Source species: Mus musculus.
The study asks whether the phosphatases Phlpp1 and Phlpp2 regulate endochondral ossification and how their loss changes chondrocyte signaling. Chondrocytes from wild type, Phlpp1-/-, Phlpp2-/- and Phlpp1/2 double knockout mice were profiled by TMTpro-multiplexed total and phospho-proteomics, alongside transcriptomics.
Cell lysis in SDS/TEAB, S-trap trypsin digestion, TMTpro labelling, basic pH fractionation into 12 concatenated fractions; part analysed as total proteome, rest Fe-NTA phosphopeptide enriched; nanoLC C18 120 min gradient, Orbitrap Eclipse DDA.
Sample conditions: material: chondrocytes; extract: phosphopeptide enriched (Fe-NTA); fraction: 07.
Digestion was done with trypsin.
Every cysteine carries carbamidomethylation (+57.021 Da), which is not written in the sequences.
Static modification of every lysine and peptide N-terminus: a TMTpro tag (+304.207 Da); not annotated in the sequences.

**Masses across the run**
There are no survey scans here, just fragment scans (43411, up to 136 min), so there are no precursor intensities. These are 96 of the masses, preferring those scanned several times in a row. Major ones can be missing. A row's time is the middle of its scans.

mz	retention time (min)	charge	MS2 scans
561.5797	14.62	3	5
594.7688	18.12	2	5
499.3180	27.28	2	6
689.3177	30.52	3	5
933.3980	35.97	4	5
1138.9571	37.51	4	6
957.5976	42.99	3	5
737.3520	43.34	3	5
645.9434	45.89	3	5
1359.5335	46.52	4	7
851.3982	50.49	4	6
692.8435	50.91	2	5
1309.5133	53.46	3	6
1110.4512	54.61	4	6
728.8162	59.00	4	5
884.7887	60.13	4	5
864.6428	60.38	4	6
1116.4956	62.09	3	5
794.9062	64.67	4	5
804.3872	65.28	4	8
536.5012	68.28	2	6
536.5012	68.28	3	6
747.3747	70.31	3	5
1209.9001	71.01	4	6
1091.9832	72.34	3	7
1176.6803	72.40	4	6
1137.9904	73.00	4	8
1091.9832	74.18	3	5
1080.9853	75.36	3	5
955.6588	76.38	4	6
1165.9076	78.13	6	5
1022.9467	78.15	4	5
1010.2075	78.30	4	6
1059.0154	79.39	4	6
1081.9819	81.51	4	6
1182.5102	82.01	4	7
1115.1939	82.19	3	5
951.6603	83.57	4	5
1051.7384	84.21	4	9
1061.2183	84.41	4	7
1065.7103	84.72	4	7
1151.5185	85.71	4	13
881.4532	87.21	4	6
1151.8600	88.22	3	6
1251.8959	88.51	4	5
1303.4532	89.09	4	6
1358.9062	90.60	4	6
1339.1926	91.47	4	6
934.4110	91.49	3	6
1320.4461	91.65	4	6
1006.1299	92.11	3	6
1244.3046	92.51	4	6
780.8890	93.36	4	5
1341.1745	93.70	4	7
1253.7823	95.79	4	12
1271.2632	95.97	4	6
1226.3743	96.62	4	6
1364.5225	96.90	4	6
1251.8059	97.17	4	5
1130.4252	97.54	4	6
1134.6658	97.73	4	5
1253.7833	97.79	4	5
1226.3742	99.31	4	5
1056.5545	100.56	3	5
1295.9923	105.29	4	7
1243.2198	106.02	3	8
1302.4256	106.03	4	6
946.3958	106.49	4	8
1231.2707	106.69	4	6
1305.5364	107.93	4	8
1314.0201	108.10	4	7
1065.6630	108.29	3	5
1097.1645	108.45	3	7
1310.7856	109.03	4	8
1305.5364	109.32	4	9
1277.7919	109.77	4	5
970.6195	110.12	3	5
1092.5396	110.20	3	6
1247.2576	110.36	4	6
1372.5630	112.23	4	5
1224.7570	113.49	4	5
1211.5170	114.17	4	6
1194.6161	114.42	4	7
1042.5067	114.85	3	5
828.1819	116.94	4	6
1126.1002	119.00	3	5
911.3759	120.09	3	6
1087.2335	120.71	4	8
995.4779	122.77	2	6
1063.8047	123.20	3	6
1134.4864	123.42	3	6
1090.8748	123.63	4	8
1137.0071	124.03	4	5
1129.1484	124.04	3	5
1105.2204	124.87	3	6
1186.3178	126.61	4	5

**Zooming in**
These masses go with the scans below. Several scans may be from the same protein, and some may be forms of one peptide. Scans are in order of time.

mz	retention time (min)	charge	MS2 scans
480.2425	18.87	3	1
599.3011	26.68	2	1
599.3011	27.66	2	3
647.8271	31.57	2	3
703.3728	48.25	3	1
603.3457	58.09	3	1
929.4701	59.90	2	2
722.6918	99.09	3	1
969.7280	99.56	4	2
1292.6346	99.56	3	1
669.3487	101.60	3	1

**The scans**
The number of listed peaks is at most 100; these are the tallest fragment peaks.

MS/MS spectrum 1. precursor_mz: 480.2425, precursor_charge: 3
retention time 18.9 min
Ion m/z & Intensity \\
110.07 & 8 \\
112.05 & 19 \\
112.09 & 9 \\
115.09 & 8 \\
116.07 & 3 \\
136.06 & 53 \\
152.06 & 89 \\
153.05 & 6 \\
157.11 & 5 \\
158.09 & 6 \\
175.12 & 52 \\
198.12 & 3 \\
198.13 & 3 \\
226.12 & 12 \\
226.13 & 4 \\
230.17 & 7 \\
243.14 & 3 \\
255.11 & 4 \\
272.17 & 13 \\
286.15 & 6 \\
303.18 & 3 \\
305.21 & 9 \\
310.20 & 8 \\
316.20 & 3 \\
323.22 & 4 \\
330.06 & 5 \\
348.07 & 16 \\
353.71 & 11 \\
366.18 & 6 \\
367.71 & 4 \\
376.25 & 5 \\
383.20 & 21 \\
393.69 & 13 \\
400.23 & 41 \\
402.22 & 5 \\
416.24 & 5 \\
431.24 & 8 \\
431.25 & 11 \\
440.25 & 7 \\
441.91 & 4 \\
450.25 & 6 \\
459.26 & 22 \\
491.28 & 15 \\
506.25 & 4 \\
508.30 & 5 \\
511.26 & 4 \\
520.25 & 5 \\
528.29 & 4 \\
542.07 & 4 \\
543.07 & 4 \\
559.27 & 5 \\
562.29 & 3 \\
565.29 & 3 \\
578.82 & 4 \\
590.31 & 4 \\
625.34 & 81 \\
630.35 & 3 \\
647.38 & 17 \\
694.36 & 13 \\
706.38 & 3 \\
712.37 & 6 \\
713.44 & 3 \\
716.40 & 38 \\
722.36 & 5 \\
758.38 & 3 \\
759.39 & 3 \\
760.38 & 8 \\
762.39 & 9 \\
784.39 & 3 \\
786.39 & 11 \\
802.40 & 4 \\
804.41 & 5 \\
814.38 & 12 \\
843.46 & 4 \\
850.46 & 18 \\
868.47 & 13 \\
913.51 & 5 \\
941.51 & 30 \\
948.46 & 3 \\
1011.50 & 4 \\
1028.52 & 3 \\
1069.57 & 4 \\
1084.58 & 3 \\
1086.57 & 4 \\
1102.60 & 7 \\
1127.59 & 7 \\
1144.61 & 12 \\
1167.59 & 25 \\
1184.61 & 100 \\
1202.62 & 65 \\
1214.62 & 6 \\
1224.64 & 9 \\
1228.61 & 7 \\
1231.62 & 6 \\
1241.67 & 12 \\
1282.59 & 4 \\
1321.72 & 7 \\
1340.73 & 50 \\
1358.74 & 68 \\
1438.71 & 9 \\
Proposed sequence: ADRS[Phospho]PQPQR
Chance of being right: 0.99
Could also be: -
Source protein: Synaptopodin (Synpo, E9Q3E2)
Interpreted peaks:
112.09 → imm R-NH3
157.11 → y1-H2O
158.09 → y1-NH3
175.12 → y1
286.15 → y2-NH3
303.18 → y2
305.21 → whole tag
376.25 → b1
383.20 → y3-NH3
400.23 → y3
491.28 → b2
511.26 → y4-NH3
520.25 → b6 2+
528.29 → y4
625.34 → y5
630.35 → b3-NH3
647.38 → b3
694.36 → y6-H3PO4
716.40 → b4-H3PO4
814.38 → b4
850.46 → y7-H3PO4
941.51 → b6-H3PO4
1438.71 → prec

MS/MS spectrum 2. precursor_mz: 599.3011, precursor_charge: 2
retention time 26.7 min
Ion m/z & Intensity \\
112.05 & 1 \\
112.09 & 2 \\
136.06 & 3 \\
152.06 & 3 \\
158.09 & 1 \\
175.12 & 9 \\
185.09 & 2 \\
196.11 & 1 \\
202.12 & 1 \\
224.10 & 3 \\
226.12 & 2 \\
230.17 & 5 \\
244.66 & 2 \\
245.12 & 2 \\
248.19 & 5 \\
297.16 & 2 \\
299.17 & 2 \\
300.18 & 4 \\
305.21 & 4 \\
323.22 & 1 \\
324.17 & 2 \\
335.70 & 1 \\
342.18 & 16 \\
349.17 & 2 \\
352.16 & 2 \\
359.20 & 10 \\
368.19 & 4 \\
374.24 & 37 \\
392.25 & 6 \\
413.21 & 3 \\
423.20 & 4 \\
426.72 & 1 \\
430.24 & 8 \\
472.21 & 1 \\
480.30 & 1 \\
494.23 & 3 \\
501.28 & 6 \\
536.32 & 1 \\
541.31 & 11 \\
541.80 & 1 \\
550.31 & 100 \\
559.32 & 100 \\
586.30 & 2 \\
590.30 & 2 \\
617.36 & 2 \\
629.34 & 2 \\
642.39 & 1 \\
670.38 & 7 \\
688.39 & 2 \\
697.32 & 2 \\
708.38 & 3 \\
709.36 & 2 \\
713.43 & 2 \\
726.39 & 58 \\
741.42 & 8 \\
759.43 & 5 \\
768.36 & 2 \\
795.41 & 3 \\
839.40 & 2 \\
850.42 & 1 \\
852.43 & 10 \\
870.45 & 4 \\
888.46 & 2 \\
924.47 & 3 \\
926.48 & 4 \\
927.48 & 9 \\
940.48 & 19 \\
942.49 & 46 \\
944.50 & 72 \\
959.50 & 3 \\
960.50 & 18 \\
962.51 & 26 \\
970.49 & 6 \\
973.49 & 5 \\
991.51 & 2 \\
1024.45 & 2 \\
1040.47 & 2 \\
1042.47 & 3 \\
Proposed sequence: S[Phospho]PQAAPSR
Chance of being right: 0.99
Could also be: -
Source protein: Synaptopodin (Synpo, E9Q3E2)
Interpreted peaks:
112.09 → imm R-NH3
158.09 → y1-NH3
175.12 → y1
245.12 → y2-NH3
297.16 → PQA internal
305.21 → whole tag
342.18 → y3-NH3
359.20 → y3
368.19 → PQAA internal
413.21 → y4-NH3
430.24 → y4
472.21 → b1
501.28 → y5
550.31 → prec-H3PO4 2+
590.30 → prec-H2O 2+
629.34 → y6
670.38 → b4-H3PO4
697.32 → b3
708.38 → y7-H2O
709.36 → y7-NH3
726.39 → y7
741.42 → b5-H3PO4
768.36 → b4
839.40 → b5

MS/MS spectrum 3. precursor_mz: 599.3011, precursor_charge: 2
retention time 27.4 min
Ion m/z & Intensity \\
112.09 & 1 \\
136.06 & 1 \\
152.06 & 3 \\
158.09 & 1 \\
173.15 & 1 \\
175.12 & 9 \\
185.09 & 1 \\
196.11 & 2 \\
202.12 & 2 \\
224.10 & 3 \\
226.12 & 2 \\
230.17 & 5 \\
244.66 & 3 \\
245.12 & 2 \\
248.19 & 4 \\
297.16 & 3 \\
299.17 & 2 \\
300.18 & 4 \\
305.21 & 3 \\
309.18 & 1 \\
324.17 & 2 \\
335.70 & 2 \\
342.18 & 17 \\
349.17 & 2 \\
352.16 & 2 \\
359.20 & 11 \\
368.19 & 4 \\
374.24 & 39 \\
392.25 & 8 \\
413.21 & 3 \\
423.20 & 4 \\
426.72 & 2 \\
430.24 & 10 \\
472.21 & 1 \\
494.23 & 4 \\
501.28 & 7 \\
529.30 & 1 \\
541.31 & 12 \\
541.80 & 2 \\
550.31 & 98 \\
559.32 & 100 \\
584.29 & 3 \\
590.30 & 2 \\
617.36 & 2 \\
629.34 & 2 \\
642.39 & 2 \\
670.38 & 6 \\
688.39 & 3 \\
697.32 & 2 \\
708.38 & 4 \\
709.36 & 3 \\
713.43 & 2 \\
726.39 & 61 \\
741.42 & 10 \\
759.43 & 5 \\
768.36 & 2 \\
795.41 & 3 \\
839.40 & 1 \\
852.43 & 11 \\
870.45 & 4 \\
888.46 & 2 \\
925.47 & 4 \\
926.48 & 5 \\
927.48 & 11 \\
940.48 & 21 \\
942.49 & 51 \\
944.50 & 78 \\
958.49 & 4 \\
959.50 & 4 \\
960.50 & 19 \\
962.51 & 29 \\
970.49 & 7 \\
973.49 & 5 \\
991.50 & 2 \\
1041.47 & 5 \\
The same precursor as scan 2. The peaks in common include that scan's b4, b5, y1, y3, y4, y5, y6 and y7.
Proposed sequence: S[Phospho]PQAAPSR
Chance of being right: 0.99
Could also be: -
Source protein: Synaptopodin (Synpo, E9Q3E2)
Interpreted peaks:
112.09 → imm R-NH3
158.09 → y1-NH3
175.12 → y1
245.12 → y2-NH3
297.16 → PQA internal
305.21 → whole tag
342.18 → y3-NH3
359.20 → y3
368.19 → PQAA internal
413.21 → y4-NH3
430.24 → y4
472.21 → b1
501.28 → y5
550.31 → prec-H3PO4 2+
590.30 → prec-H2O 2+
629.34 → y6
670.38 → b4-H3PO4
697.32 → b3
708.38 → y7-H2O
709.36 → y7-NH3
726.39 → y7
741.42 → b5-H3PO4
768.36 → b4
839.40 → b5

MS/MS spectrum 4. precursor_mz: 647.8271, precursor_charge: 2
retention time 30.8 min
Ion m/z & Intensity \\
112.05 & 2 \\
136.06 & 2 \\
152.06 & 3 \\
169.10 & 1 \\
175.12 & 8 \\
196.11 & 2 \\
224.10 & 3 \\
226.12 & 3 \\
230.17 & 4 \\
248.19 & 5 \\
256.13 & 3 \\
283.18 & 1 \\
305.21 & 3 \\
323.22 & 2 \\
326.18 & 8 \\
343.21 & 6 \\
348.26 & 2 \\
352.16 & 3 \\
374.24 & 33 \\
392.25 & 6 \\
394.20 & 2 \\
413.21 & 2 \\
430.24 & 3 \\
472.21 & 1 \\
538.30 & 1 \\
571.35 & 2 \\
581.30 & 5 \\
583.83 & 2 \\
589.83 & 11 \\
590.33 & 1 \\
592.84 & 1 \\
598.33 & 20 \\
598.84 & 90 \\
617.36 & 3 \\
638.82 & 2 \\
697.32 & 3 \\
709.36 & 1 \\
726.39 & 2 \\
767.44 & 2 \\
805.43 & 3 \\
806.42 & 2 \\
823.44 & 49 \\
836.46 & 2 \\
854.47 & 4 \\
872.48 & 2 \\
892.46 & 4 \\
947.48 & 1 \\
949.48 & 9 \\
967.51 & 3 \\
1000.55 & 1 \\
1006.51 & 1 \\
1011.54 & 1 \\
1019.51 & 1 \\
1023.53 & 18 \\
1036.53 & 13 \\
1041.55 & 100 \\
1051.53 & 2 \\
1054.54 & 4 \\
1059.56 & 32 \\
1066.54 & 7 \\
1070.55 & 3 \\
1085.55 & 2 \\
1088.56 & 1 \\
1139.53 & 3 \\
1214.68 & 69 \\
Proposed sequence: S[Phospho]PQPASPAR
Chance of being right: 0.99
Could also be: -
Source protein: Synaptopodin (Synpo, E9Q3E2)
Interpreted peaks:
175.12 → y1
256.13 → PAS internal
305.21 → whole tag
326.18 → y3-NH3
343.21 → y3
413.21 → y4-NH3
430.24 → y4
472.21 → b1
581.30 → y6-NH3
598.33 → y6
598.84 → prec-H3PO4 2+
638.82 → prec-H2O 2+
697.32 → b3
709.36 → y7-NH3
726.39 → y7
767.44 → b5-H3PO4
805.43 → y8-H2O
806.42 → y8-NH3
823.44 → y8
854.47 → b6-H3PO4

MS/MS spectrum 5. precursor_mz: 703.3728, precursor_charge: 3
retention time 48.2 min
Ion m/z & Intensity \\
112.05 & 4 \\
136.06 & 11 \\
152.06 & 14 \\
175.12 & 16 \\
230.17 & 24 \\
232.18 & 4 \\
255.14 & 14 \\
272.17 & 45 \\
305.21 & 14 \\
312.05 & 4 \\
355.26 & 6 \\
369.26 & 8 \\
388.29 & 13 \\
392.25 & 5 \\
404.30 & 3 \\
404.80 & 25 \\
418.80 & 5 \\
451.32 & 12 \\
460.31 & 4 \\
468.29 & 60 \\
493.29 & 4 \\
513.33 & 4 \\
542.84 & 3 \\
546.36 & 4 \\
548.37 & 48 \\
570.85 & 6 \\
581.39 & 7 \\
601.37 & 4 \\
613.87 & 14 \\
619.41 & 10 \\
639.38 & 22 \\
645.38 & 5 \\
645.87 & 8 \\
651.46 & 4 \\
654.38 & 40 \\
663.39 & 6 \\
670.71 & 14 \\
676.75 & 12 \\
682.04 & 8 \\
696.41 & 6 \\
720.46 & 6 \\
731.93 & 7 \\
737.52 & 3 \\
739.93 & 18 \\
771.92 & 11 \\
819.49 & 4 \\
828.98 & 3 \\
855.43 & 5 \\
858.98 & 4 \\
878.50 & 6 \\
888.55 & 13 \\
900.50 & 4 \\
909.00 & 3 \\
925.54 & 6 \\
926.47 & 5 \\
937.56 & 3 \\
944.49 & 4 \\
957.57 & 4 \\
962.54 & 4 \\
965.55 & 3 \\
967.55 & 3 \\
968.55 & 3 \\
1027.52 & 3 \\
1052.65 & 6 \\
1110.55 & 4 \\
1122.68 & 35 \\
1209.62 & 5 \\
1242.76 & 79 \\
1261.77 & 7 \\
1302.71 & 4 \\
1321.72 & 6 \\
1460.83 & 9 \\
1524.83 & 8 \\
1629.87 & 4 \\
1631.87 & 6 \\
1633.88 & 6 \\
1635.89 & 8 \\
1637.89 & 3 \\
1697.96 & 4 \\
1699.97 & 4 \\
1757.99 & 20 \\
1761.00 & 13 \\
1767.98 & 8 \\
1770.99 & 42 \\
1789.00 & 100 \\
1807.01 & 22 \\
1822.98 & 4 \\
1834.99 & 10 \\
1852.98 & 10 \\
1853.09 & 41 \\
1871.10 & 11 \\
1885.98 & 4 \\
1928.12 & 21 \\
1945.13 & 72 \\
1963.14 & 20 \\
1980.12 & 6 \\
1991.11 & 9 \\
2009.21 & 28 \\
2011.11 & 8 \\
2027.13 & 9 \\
Proposed sequence: KVM[Oxidation]TASGSSS[Phospho]PVPR
Chance of being right: 0.50
Could also be: KVM[Oxidation]TAS[Phospho]GSSSPVPR (0.20); KVM[Oxidation]TASGS[Phospho]SSPVPR (0.15); KVM[Oxidation]TASGSS[Phospho]SPVPR (0.10)
Same sequence; the site is what is uncertain.
Source protein: Synaptopodin (Synpo, E9Q3E2)
Interpreted peaks under the best match:
175.12 → y1
255.14 → y2-NH3
272.17 → y2
305.21 → whole tag
369.26 → b1 2+
418.80 → b2 2+
468.29 → y4
542.84 → b4 2+
670.71 → prec-H3PO4 3+
682.04 → prec-CH4SO 3+
737.52 → b1
771.92 → b10-H3PO4 2+
855.43 → y9-H3PO4
926.47 → y10-H3PO4
1027.52 → y11-H3PO4

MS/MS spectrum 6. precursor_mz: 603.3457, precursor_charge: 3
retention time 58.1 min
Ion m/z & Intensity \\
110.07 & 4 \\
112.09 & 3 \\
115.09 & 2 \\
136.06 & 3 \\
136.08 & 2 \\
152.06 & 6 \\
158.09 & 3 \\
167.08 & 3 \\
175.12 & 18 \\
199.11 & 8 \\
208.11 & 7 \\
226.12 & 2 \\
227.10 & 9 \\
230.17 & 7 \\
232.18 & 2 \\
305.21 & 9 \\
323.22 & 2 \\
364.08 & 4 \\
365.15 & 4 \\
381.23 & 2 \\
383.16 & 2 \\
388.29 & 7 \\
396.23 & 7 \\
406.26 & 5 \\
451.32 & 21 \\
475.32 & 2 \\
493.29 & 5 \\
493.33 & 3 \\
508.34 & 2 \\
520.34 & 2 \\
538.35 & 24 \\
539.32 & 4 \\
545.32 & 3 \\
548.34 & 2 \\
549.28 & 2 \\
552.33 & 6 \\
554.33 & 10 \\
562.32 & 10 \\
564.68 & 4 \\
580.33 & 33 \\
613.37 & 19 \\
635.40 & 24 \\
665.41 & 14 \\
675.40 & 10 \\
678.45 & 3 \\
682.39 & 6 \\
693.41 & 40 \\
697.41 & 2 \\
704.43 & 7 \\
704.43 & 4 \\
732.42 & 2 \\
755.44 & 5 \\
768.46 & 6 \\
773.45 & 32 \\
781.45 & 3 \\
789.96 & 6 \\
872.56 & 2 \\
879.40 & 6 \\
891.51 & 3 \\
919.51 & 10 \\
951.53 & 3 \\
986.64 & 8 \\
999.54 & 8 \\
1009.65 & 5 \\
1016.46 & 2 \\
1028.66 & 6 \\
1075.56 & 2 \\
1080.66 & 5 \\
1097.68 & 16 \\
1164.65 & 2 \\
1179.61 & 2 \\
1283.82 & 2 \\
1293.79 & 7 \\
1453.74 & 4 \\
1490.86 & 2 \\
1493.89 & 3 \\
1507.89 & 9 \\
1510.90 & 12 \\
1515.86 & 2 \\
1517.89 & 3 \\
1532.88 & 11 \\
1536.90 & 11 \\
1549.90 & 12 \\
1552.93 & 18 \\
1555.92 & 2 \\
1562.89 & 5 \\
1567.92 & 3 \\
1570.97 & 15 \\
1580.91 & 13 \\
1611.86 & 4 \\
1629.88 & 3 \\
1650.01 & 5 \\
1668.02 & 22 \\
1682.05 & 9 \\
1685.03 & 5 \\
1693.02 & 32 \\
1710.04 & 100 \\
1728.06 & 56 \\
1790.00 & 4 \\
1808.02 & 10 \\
Proposed sequence: RLLGQRS[Phospho]PVLER
Chance of being right: 0.75
Could also be: -
Source protein: Synaptopodin (Synpo, E9Q3E2), if the peptide is right
Interpreted peaks:
112.09 → imm R-NH3
158.09 → y1-NH3
175.12 → y1
305.21 → whole tag
613.37 → y5
682.39 → y6-H3PO4
768.46 → b11-H3PO4 2+
872.56 → b5
1028.66 → b6
1097.68 → b7-H3PO4
1293.79 → b9-H3PO4
1808.02 → prec

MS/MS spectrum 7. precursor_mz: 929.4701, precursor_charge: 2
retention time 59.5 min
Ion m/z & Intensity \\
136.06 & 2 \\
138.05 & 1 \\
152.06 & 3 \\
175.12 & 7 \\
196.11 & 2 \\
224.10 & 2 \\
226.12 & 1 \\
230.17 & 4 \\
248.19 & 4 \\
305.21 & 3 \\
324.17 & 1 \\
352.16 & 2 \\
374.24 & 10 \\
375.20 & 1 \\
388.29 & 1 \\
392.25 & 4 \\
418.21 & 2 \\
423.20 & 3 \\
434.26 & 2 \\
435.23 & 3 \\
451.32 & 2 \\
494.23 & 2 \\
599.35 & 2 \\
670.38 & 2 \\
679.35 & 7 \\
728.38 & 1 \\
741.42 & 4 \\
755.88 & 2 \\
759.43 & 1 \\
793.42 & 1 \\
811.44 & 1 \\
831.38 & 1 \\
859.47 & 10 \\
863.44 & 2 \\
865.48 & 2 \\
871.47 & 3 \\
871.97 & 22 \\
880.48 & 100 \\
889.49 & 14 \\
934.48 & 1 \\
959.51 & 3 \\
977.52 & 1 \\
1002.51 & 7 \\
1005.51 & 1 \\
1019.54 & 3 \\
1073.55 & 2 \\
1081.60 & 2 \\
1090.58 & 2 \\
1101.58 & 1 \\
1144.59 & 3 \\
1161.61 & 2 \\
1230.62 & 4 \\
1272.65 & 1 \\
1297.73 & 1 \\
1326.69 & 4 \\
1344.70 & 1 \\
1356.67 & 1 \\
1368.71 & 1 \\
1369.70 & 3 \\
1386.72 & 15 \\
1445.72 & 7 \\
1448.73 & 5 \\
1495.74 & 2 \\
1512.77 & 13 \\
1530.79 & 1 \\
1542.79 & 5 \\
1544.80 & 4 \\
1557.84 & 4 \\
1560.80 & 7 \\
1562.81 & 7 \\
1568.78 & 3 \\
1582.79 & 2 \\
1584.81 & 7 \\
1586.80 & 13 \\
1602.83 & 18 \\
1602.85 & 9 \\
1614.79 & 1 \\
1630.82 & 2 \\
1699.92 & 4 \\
Against scan 2, this peptide measures about 660.34 Da heavier. The peaks in common include scan 2's y1. Shifted by that mass: scan 2's y3 to 1019.54 (y8 here), y4 to 1090.58 (y9 here), y5 to 1161.61 (y10 here), y7 to 1386.72 (y12 here).
Proposed sequence: S[Phospho]PQAAPSRPFPYR
Chance of being right: 0.99
Could also be: -
Source protein: Synaptopodin (Synpo, E9Q3E2)
Interpreted peaks:
175.12 → y1
226.12 → PQ internal
305.21 → whole tag
418.21 → y3-NH3
435.23 → y3
599.35 → b3-H3PO4
670.38 → b4-H3PO4
679.35 → y5
741.42 → b5-H3PO4
793.42 → b12-H3PO4 2+
880.48 → prec-H3PO4 2+
1002.51 → y8-NH3
1019.54 → y8
1073.55 → y9-NH3
1081.60 → b8-H3PO4
1090.58 → y9
1144.59 → y10-NH3
1161.61 → y10
1272.65 → y11-NH3
1368.71 → y12-H2O
1369.70 → y12-NH3
1386.72 → y12

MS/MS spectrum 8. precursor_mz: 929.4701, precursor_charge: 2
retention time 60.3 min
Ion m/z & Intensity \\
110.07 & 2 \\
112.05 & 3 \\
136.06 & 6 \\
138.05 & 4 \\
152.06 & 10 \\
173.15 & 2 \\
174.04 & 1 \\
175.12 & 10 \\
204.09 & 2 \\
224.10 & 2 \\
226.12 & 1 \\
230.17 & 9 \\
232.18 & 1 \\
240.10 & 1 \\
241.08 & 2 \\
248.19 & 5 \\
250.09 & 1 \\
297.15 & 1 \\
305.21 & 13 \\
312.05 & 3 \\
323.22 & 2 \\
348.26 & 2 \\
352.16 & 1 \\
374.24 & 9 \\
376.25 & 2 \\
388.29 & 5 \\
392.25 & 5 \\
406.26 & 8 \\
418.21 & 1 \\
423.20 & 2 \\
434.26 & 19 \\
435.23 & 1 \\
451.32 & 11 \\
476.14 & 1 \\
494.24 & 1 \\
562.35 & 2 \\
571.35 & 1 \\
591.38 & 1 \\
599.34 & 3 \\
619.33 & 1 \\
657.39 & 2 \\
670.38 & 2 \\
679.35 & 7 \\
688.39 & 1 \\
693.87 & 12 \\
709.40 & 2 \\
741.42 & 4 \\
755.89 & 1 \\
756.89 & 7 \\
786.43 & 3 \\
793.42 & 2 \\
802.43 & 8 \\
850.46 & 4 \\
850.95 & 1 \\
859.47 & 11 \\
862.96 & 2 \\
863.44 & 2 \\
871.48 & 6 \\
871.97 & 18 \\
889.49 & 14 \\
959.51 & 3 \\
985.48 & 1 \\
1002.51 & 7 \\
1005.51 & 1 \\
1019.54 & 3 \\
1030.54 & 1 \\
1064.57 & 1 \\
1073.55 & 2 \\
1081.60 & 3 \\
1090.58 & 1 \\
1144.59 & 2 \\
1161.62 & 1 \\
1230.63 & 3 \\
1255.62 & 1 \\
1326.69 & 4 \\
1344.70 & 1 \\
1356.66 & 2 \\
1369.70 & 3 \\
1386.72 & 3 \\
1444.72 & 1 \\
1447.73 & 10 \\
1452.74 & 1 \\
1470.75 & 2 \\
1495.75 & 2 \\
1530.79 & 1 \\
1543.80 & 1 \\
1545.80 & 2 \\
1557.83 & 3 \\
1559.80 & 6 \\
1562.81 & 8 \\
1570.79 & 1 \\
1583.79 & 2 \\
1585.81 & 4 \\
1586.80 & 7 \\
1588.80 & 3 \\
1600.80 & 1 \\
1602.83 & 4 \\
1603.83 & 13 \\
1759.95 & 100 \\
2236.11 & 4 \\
Same precursor as scan 7. The peaks in common include that scan's y1, y3, y5, y8, y9, y10 and y12.
Proposed sequence: S[Phospho]PQAAPSRPFPYR
Chance of being right: 0.90
Could also be: -
Source protein: Synaptopodin (Synpo, E9Q3E2)
Interpreted peaks:
175.12 → y1
305.21 → whole tag
418.21 → y3-NH3
435.23 → y3
599.34 → b3-H3PO4
670.38 → b4-H3PO4
679.35 → y5
693.87 → y12 2+
741.42 → b5-H3PO4
793.42 → b12-H3PO4 2+
1002.51 → y8-NH3
1019.54 → y8
1073.55 → y9-NH3
1081.60 → b8-H3PO4
1090.58 → y9
1144.59 → y10-NH3
1161.62 → y10
1369.70 → y12-NH3
1386.72 → y12

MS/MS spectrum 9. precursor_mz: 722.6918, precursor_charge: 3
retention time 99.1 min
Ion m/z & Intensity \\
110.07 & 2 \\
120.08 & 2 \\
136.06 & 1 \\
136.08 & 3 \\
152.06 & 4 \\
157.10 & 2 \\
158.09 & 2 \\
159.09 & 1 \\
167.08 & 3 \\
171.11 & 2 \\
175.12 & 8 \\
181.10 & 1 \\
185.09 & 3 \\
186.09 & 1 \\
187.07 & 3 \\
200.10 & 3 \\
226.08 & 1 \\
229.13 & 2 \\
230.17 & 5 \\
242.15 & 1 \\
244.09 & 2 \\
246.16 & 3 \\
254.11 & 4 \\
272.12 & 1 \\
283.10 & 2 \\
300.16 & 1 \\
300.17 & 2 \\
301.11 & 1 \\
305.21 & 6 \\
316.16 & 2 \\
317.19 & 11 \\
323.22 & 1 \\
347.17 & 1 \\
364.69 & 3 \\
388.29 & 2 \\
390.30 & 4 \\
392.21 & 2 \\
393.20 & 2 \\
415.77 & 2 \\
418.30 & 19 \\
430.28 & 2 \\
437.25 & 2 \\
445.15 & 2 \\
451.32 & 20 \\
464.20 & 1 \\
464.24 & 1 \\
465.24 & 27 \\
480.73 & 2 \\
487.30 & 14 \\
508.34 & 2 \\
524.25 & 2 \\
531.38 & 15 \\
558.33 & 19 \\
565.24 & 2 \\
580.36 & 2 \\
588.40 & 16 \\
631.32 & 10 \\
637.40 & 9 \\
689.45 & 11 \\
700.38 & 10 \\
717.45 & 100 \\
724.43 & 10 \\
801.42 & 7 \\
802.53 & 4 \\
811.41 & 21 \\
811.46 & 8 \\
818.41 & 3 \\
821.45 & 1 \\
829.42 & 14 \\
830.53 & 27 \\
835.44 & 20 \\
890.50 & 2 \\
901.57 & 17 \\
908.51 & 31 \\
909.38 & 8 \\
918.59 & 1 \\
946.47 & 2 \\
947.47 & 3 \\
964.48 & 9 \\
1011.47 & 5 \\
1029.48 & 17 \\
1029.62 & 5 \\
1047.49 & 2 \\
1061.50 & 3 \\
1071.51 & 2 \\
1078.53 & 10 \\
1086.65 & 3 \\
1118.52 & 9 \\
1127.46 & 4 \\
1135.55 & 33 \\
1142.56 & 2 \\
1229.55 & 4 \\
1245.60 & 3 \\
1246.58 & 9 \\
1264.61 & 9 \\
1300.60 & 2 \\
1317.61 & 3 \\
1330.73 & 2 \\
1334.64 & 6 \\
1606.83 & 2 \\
Proposed sequence: CPS[Phospho]PTMSLPSSWK
Chance of being right: 0.99
Could also be: -
Source protein: Synaptopodin (Synpo, E9Q3E2)
Interpreted peaks:
159.09 → imm W
254.11 → PSS-H2O internal
272.12 → PSS internal
305.21 → whole tag
437.25 → a1
451.32 → y1
465.24 → b1
631.32 → b3-H3PO4
637.40 → y2
724.43 → y3
811.46 → y4
829.42 → b5-H3PO4
890.50 → y5-H2O
908.51 → y5
909.38 → b5-H2O
1047.49 → b7-H3PO4
1127.46 → b7-H2O
Looks chimeric with: LLGEIAQGNENYAGIAAR, charge 3, m/z 722.06; its peaks: y1 175.12, y2 246.16, y3 317.19, y4 430.28, y5 487.30, b2 531.38, y6 558.33, b3 588.40, b4 717.45, b5 830.53, y8 835.44, b6 901.57, y9 964.48, b7 1029.62, y10 1078.53, b8 1086.65, y11 1135.55, y13 1334.64, b12 1606.83

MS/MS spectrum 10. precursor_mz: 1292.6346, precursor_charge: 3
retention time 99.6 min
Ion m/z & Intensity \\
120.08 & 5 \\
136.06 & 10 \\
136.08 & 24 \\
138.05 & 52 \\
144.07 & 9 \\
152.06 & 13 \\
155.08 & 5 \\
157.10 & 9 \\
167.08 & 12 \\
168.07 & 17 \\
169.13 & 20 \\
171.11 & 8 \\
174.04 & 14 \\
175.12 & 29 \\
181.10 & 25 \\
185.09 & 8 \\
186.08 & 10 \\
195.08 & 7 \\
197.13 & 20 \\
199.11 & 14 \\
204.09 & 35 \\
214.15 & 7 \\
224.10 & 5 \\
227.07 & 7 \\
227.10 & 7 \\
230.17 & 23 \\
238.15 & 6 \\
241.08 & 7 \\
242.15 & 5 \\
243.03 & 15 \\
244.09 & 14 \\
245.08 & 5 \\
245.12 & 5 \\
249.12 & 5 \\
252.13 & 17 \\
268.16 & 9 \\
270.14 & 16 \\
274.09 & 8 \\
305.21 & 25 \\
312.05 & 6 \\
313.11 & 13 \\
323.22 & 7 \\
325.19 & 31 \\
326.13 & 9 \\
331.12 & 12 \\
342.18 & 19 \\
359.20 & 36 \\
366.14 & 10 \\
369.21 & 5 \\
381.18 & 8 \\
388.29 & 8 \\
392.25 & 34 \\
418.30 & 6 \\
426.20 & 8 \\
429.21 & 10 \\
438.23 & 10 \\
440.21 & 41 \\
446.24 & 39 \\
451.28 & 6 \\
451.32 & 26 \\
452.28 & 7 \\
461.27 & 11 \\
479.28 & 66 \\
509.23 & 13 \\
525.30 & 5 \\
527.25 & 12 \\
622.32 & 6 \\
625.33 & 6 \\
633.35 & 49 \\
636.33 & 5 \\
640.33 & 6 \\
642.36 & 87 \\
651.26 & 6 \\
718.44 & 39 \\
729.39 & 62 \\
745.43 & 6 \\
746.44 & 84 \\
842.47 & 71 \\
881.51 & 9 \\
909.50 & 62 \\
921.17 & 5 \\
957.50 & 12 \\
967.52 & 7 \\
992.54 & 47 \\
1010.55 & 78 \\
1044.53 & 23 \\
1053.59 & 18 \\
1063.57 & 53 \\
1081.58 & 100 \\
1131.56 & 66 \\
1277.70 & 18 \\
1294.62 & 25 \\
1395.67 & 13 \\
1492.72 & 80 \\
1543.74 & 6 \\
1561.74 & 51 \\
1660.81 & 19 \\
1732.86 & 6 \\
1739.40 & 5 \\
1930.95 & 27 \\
Proposed sequence: SSPGLYTAPVQDSLQPTAVS[Phospho]PTYSSDISPVSPSR
Chance of being right: 0.95
Could also be: -
Source protein: a variant or close relative of Synaptopodin (Synpo, E9Q3E2)
Interpreted peaks:
136.08 → imm Y
155.08 → PG internal
157.10 → SP-CO internal
167.08 → SP-H2O internal
169.13 → PV-CO internal
171.11 → GL internal
175.12 → y1
181.10 → PT-H2O internal
185.09 → SP internal
197.13 → PV internal
199.11 → PT internal
214.15 → LQ-CO internal
242.15 → LQ internal
244.09 → QD internal
245.12 → y2-NH3
252.13 → TAP-H2O internal
268.16 → PGL internal
270.14 → TAP internal
305.21 → whole tag
313.11 → QDS-H2O internal
325.19 → PVQ internal
331.12 → QDS internal
342.18 → y3-NH3
359.20 → y3
369.21 → TAPV internal
392.25 → b1
429.21 → y4-NH3
440.21 → PVQD internal
446.24 → y4
451.28 → a2
461.27 → b2-H2O
479.28 → b2
527.25 → PVQDS internal
625.33 → y6-NH3
633.35 → b4
640.33 → PVQDSL internal
642.36 → y6
651.26 → PTYSSD internal
718.44 → a5
729.39 → y7
746.44 → b5
842.47 → y8
881.51 → a6
909.50 → b6
957.50 → y9
992.54 → b7-H2O
1010.55 → b7
1044.53 → y10
1053.59 → a8
1063.57 → b8-H2O
1081.58 → b8
1131.56 → y11
1277.70 → b10
1294.62 → y12
1395.67 → y13
1492.72 → y14
1561.74 → y15-H3PO4
1660.81 → y16-H3PO4

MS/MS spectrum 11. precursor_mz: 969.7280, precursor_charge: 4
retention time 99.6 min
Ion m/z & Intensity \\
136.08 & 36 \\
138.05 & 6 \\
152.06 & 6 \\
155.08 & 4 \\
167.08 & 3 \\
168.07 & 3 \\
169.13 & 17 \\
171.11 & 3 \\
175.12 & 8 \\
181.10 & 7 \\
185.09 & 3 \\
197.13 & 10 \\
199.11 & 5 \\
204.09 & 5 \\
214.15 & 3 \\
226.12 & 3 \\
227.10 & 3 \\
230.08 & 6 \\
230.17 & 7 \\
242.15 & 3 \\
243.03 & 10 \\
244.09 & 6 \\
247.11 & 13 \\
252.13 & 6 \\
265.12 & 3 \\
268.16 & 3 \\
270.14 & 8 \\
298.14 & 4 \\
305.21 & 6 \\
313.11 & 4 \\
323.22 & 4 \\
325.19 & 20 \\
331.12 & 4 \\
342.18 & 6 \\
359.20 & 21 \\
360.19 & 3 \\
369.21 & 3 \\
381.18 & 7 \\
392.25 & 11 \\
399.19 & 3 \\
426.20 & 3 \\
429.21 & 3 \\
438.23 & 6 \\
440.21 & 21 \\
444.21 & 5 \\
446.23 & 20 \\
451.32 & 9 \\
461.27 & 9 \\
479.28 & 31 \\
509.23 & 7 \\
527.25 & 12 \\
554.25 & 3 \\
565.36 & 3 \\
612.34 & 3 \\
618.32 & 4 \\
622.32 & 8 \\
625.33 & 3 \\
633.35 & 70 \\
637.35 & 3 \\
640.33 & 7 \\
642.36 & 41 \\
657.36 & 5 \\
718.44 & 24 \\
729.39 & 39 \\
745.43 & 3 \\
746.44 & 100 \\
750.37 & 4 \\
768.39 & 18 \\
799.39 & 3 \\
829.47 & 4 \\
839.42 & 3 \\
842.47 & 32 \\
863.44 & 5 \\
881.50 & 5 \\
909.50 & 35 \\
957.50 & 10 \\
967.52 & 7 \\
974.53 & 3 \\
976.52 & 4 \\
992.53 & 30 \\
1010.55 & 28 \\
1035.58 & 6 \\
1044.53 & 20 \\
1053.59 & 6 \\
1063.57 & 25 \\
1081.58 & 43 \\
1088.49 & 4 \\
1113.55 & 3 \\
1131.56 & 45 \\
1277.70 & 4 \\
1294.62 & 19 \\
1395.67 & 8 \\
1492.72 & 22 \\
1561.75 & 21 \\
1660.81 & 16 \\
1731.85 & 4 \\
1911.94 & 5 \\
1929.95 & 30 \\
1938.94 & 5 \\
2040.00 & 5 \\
The same neutral mass as scan 10, in a different charge state and at about the same time. Shared peaks include that scan's y7, y8, y9, y10, y11, y12, y13 and y14.
Proposed sequence: SSPGLYTAPVQDSLQPTAVS[Phospho]PTYSSDISPVSPSR
Chance of being right: 0.99
Could also be: -
Source protein: a variant or close relative of Synaptopodin (Synpo, E9Q3E2)
Interpreted peaks:
136.08 → imm Y
155.08 → PG internal
167.08 → SP-H2O internal
169.13 → PV-CO internal
171.11 → GL internal
175.12 → y1
181.10 → PT-H2O internal
185.09 → SP internal
197.13 → PV internal
199.11 → PT internal
214.15 → LQ-CO internal
226.12 → QP internal
242.15 → LQ internal
244.09 → QD internal
247.11 → YT-H2O internal
252.13 → TAP-H2O internal
265.12 → YT internal
268.16 → PGL internal
270.14 → TAP internal
305.21 → whole tag
313.11 → QDS-H2O internal
325.19 → PVQ internal
331.12 → QDS internal
342.18 → y3-NH3
359.20 → y3
369.21 → TAPV internal
392.25 → b1
429.21 → y4-NH3
440.21 → PVQD internal
444.21 → QDSL internal
446.23 → y4
461.27 → b2-H2O
479.28 → b2
527.25 → PVQDS internal
625.33 → y6-NH3
633.35 → b4
640.33 → PVQDSL internal
642.36 → y6
718.44 → a5
729.39 → y7
746.44 → b5
842.47 → y8
881.50 → a6
909.50 → b6
957.50 → y9
992.53 → b7-H2O
1010.55 → b7
1044.53 → y10
1053.59 → a8
1063.57 → b8-H2O
1081.58 → b8
1113.55 → y11-H2O
1131.56 → y11
1277.70 → b10
1294.62 → y12
1395.67 → y13
1492.72 → y14
1561.75 → y15-H3PO4
1660.81 → y16-H3PO4
1731.85 → y17-H3PO4
1929.95 → y19-H3PO4

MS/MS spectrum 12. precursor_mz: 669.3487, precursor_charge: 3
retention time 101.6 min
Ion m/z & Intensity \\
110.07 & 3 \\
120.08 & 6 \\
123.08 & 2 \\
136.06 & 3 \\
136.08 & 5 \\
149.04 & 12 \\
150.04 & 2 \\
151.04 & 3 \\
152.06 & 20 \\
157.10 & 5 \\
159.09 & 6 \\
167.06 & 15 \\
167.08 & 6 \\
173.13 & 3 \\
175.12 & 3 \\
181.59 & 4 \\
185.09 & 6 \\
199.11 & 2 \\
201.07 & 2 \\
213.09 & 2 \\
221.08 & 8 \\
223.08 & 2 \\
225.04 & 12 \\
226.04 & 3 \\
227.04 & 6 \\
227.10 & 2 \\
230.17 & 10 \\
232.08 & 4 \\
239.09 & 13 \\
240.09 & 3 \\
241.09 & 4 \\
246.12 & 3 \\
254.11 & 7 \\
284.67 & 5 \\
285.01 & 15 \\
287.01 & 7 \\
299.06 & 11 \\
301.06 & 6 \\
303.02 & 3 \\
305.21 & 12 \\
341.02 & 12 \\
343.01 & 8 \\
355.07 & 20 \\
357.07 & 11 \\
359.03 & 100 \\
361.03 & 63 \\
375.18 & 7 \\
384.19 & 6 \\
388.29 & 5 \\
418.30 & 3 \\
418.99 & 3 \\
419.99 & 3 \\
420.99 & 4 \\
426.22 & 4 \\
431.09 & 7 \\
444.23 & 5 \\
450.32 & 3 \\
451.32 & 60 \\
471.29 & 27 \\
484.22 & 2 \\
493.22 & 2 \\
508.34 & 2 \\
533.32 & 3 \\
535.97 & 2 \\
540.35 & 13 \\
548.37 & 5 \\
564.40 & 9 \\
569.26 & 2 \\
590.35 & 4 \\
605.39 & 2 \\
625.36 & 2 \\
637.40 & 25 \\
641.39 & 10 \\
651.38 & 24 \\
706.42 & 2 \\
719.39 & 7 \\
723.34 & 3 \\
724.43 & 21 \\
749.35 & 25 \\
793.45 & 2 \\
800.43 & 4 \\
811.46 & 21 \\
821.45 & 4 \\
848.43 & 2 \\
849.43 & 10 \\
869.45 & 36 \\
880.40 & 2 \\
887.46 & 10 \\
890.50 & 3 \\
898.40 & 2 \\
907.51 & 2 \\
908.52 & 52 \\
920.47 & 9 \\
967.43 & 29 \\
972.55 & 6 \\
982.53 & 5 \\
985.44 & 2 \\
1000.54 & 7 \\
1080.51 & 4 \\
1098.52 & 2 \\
Against scan 9, this peptide measures about 160.03 Da lighter. The peaks in common include scan 9's y1, y2, y3, y4 and y5.
Proposed sequence: PS[Phospho]PTMSLPSSWK
Chance of being right: 0.99
Could also be: -
Source protein: Synaptopodin (Synpo, E9Q3E2)
Interpreted peaks:
159.09 → imm W
305.21 → whole tag
451.32 → y1
471.29 → b2-H3PO4
569.26 → b2
637.40 → y2
706.42 → y3-H2O
719.39 → y10 2+
724.43 → y3
749.35 → b4-H2O
793.45 → y4-H2O
800.43 → b5-H3PO4
811.46 → y4
880.40 → b5-H2O
887.46 → b6-H3PO4
890.50 → y5-H2O
898.40 → b5
908.52 → y5
967.43 → b6-H2O
985.44 → b6
1000.54 → b7-H3PO4
1080.51 → b7-H2O
1098.52 → b7

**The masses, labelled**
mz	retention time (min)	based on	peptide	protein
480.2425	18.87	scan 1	ADRS[Phospho]PQPQR	Synpo
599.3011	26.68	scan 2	S[Phospho]PQAAPSR	Synpo
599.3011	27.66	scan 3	S[Phospho]PQAAPSR	Synpo
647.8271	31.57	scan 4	S[Phospho]PQPASPAR	Synpo
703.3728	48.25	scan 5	KVM[Oxidation]TASGSSS[Phospho]PVPR (site uncertain)	Synpo
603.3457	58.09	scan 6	RLLGQRS[Phospho]PVLER (uncertain)	Synpo, if the peptide is right
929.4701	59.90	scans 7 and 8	S[Phospho]PQAAPSRPFPYR	Synpo
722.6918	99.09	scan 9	CPS[Phospho]PTMSLPSSWK	Synpo
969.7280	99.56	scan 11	SSPGLYTAPVQDSLQPTAVS[Phospho]PTYSSDISPVSPSR	a variant or close relative of Synpo
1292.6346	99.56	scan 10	SSPGLYTAPVQDSLQPTAVS[Phospho]PTYSSDISPVSPSR	a variant or close relative of Synpo
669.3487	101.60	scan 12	PS[Phospho]PTMSLPSSWK	Synpo

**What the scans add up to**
- Scans 1, 2, 3, 4, 5, 7, 8, 9, 10, 11 and 12: 8 peptides of Synaptopodin (Synpo, E9Q3E2) or of its close relatives. Scan 6 may belong here too.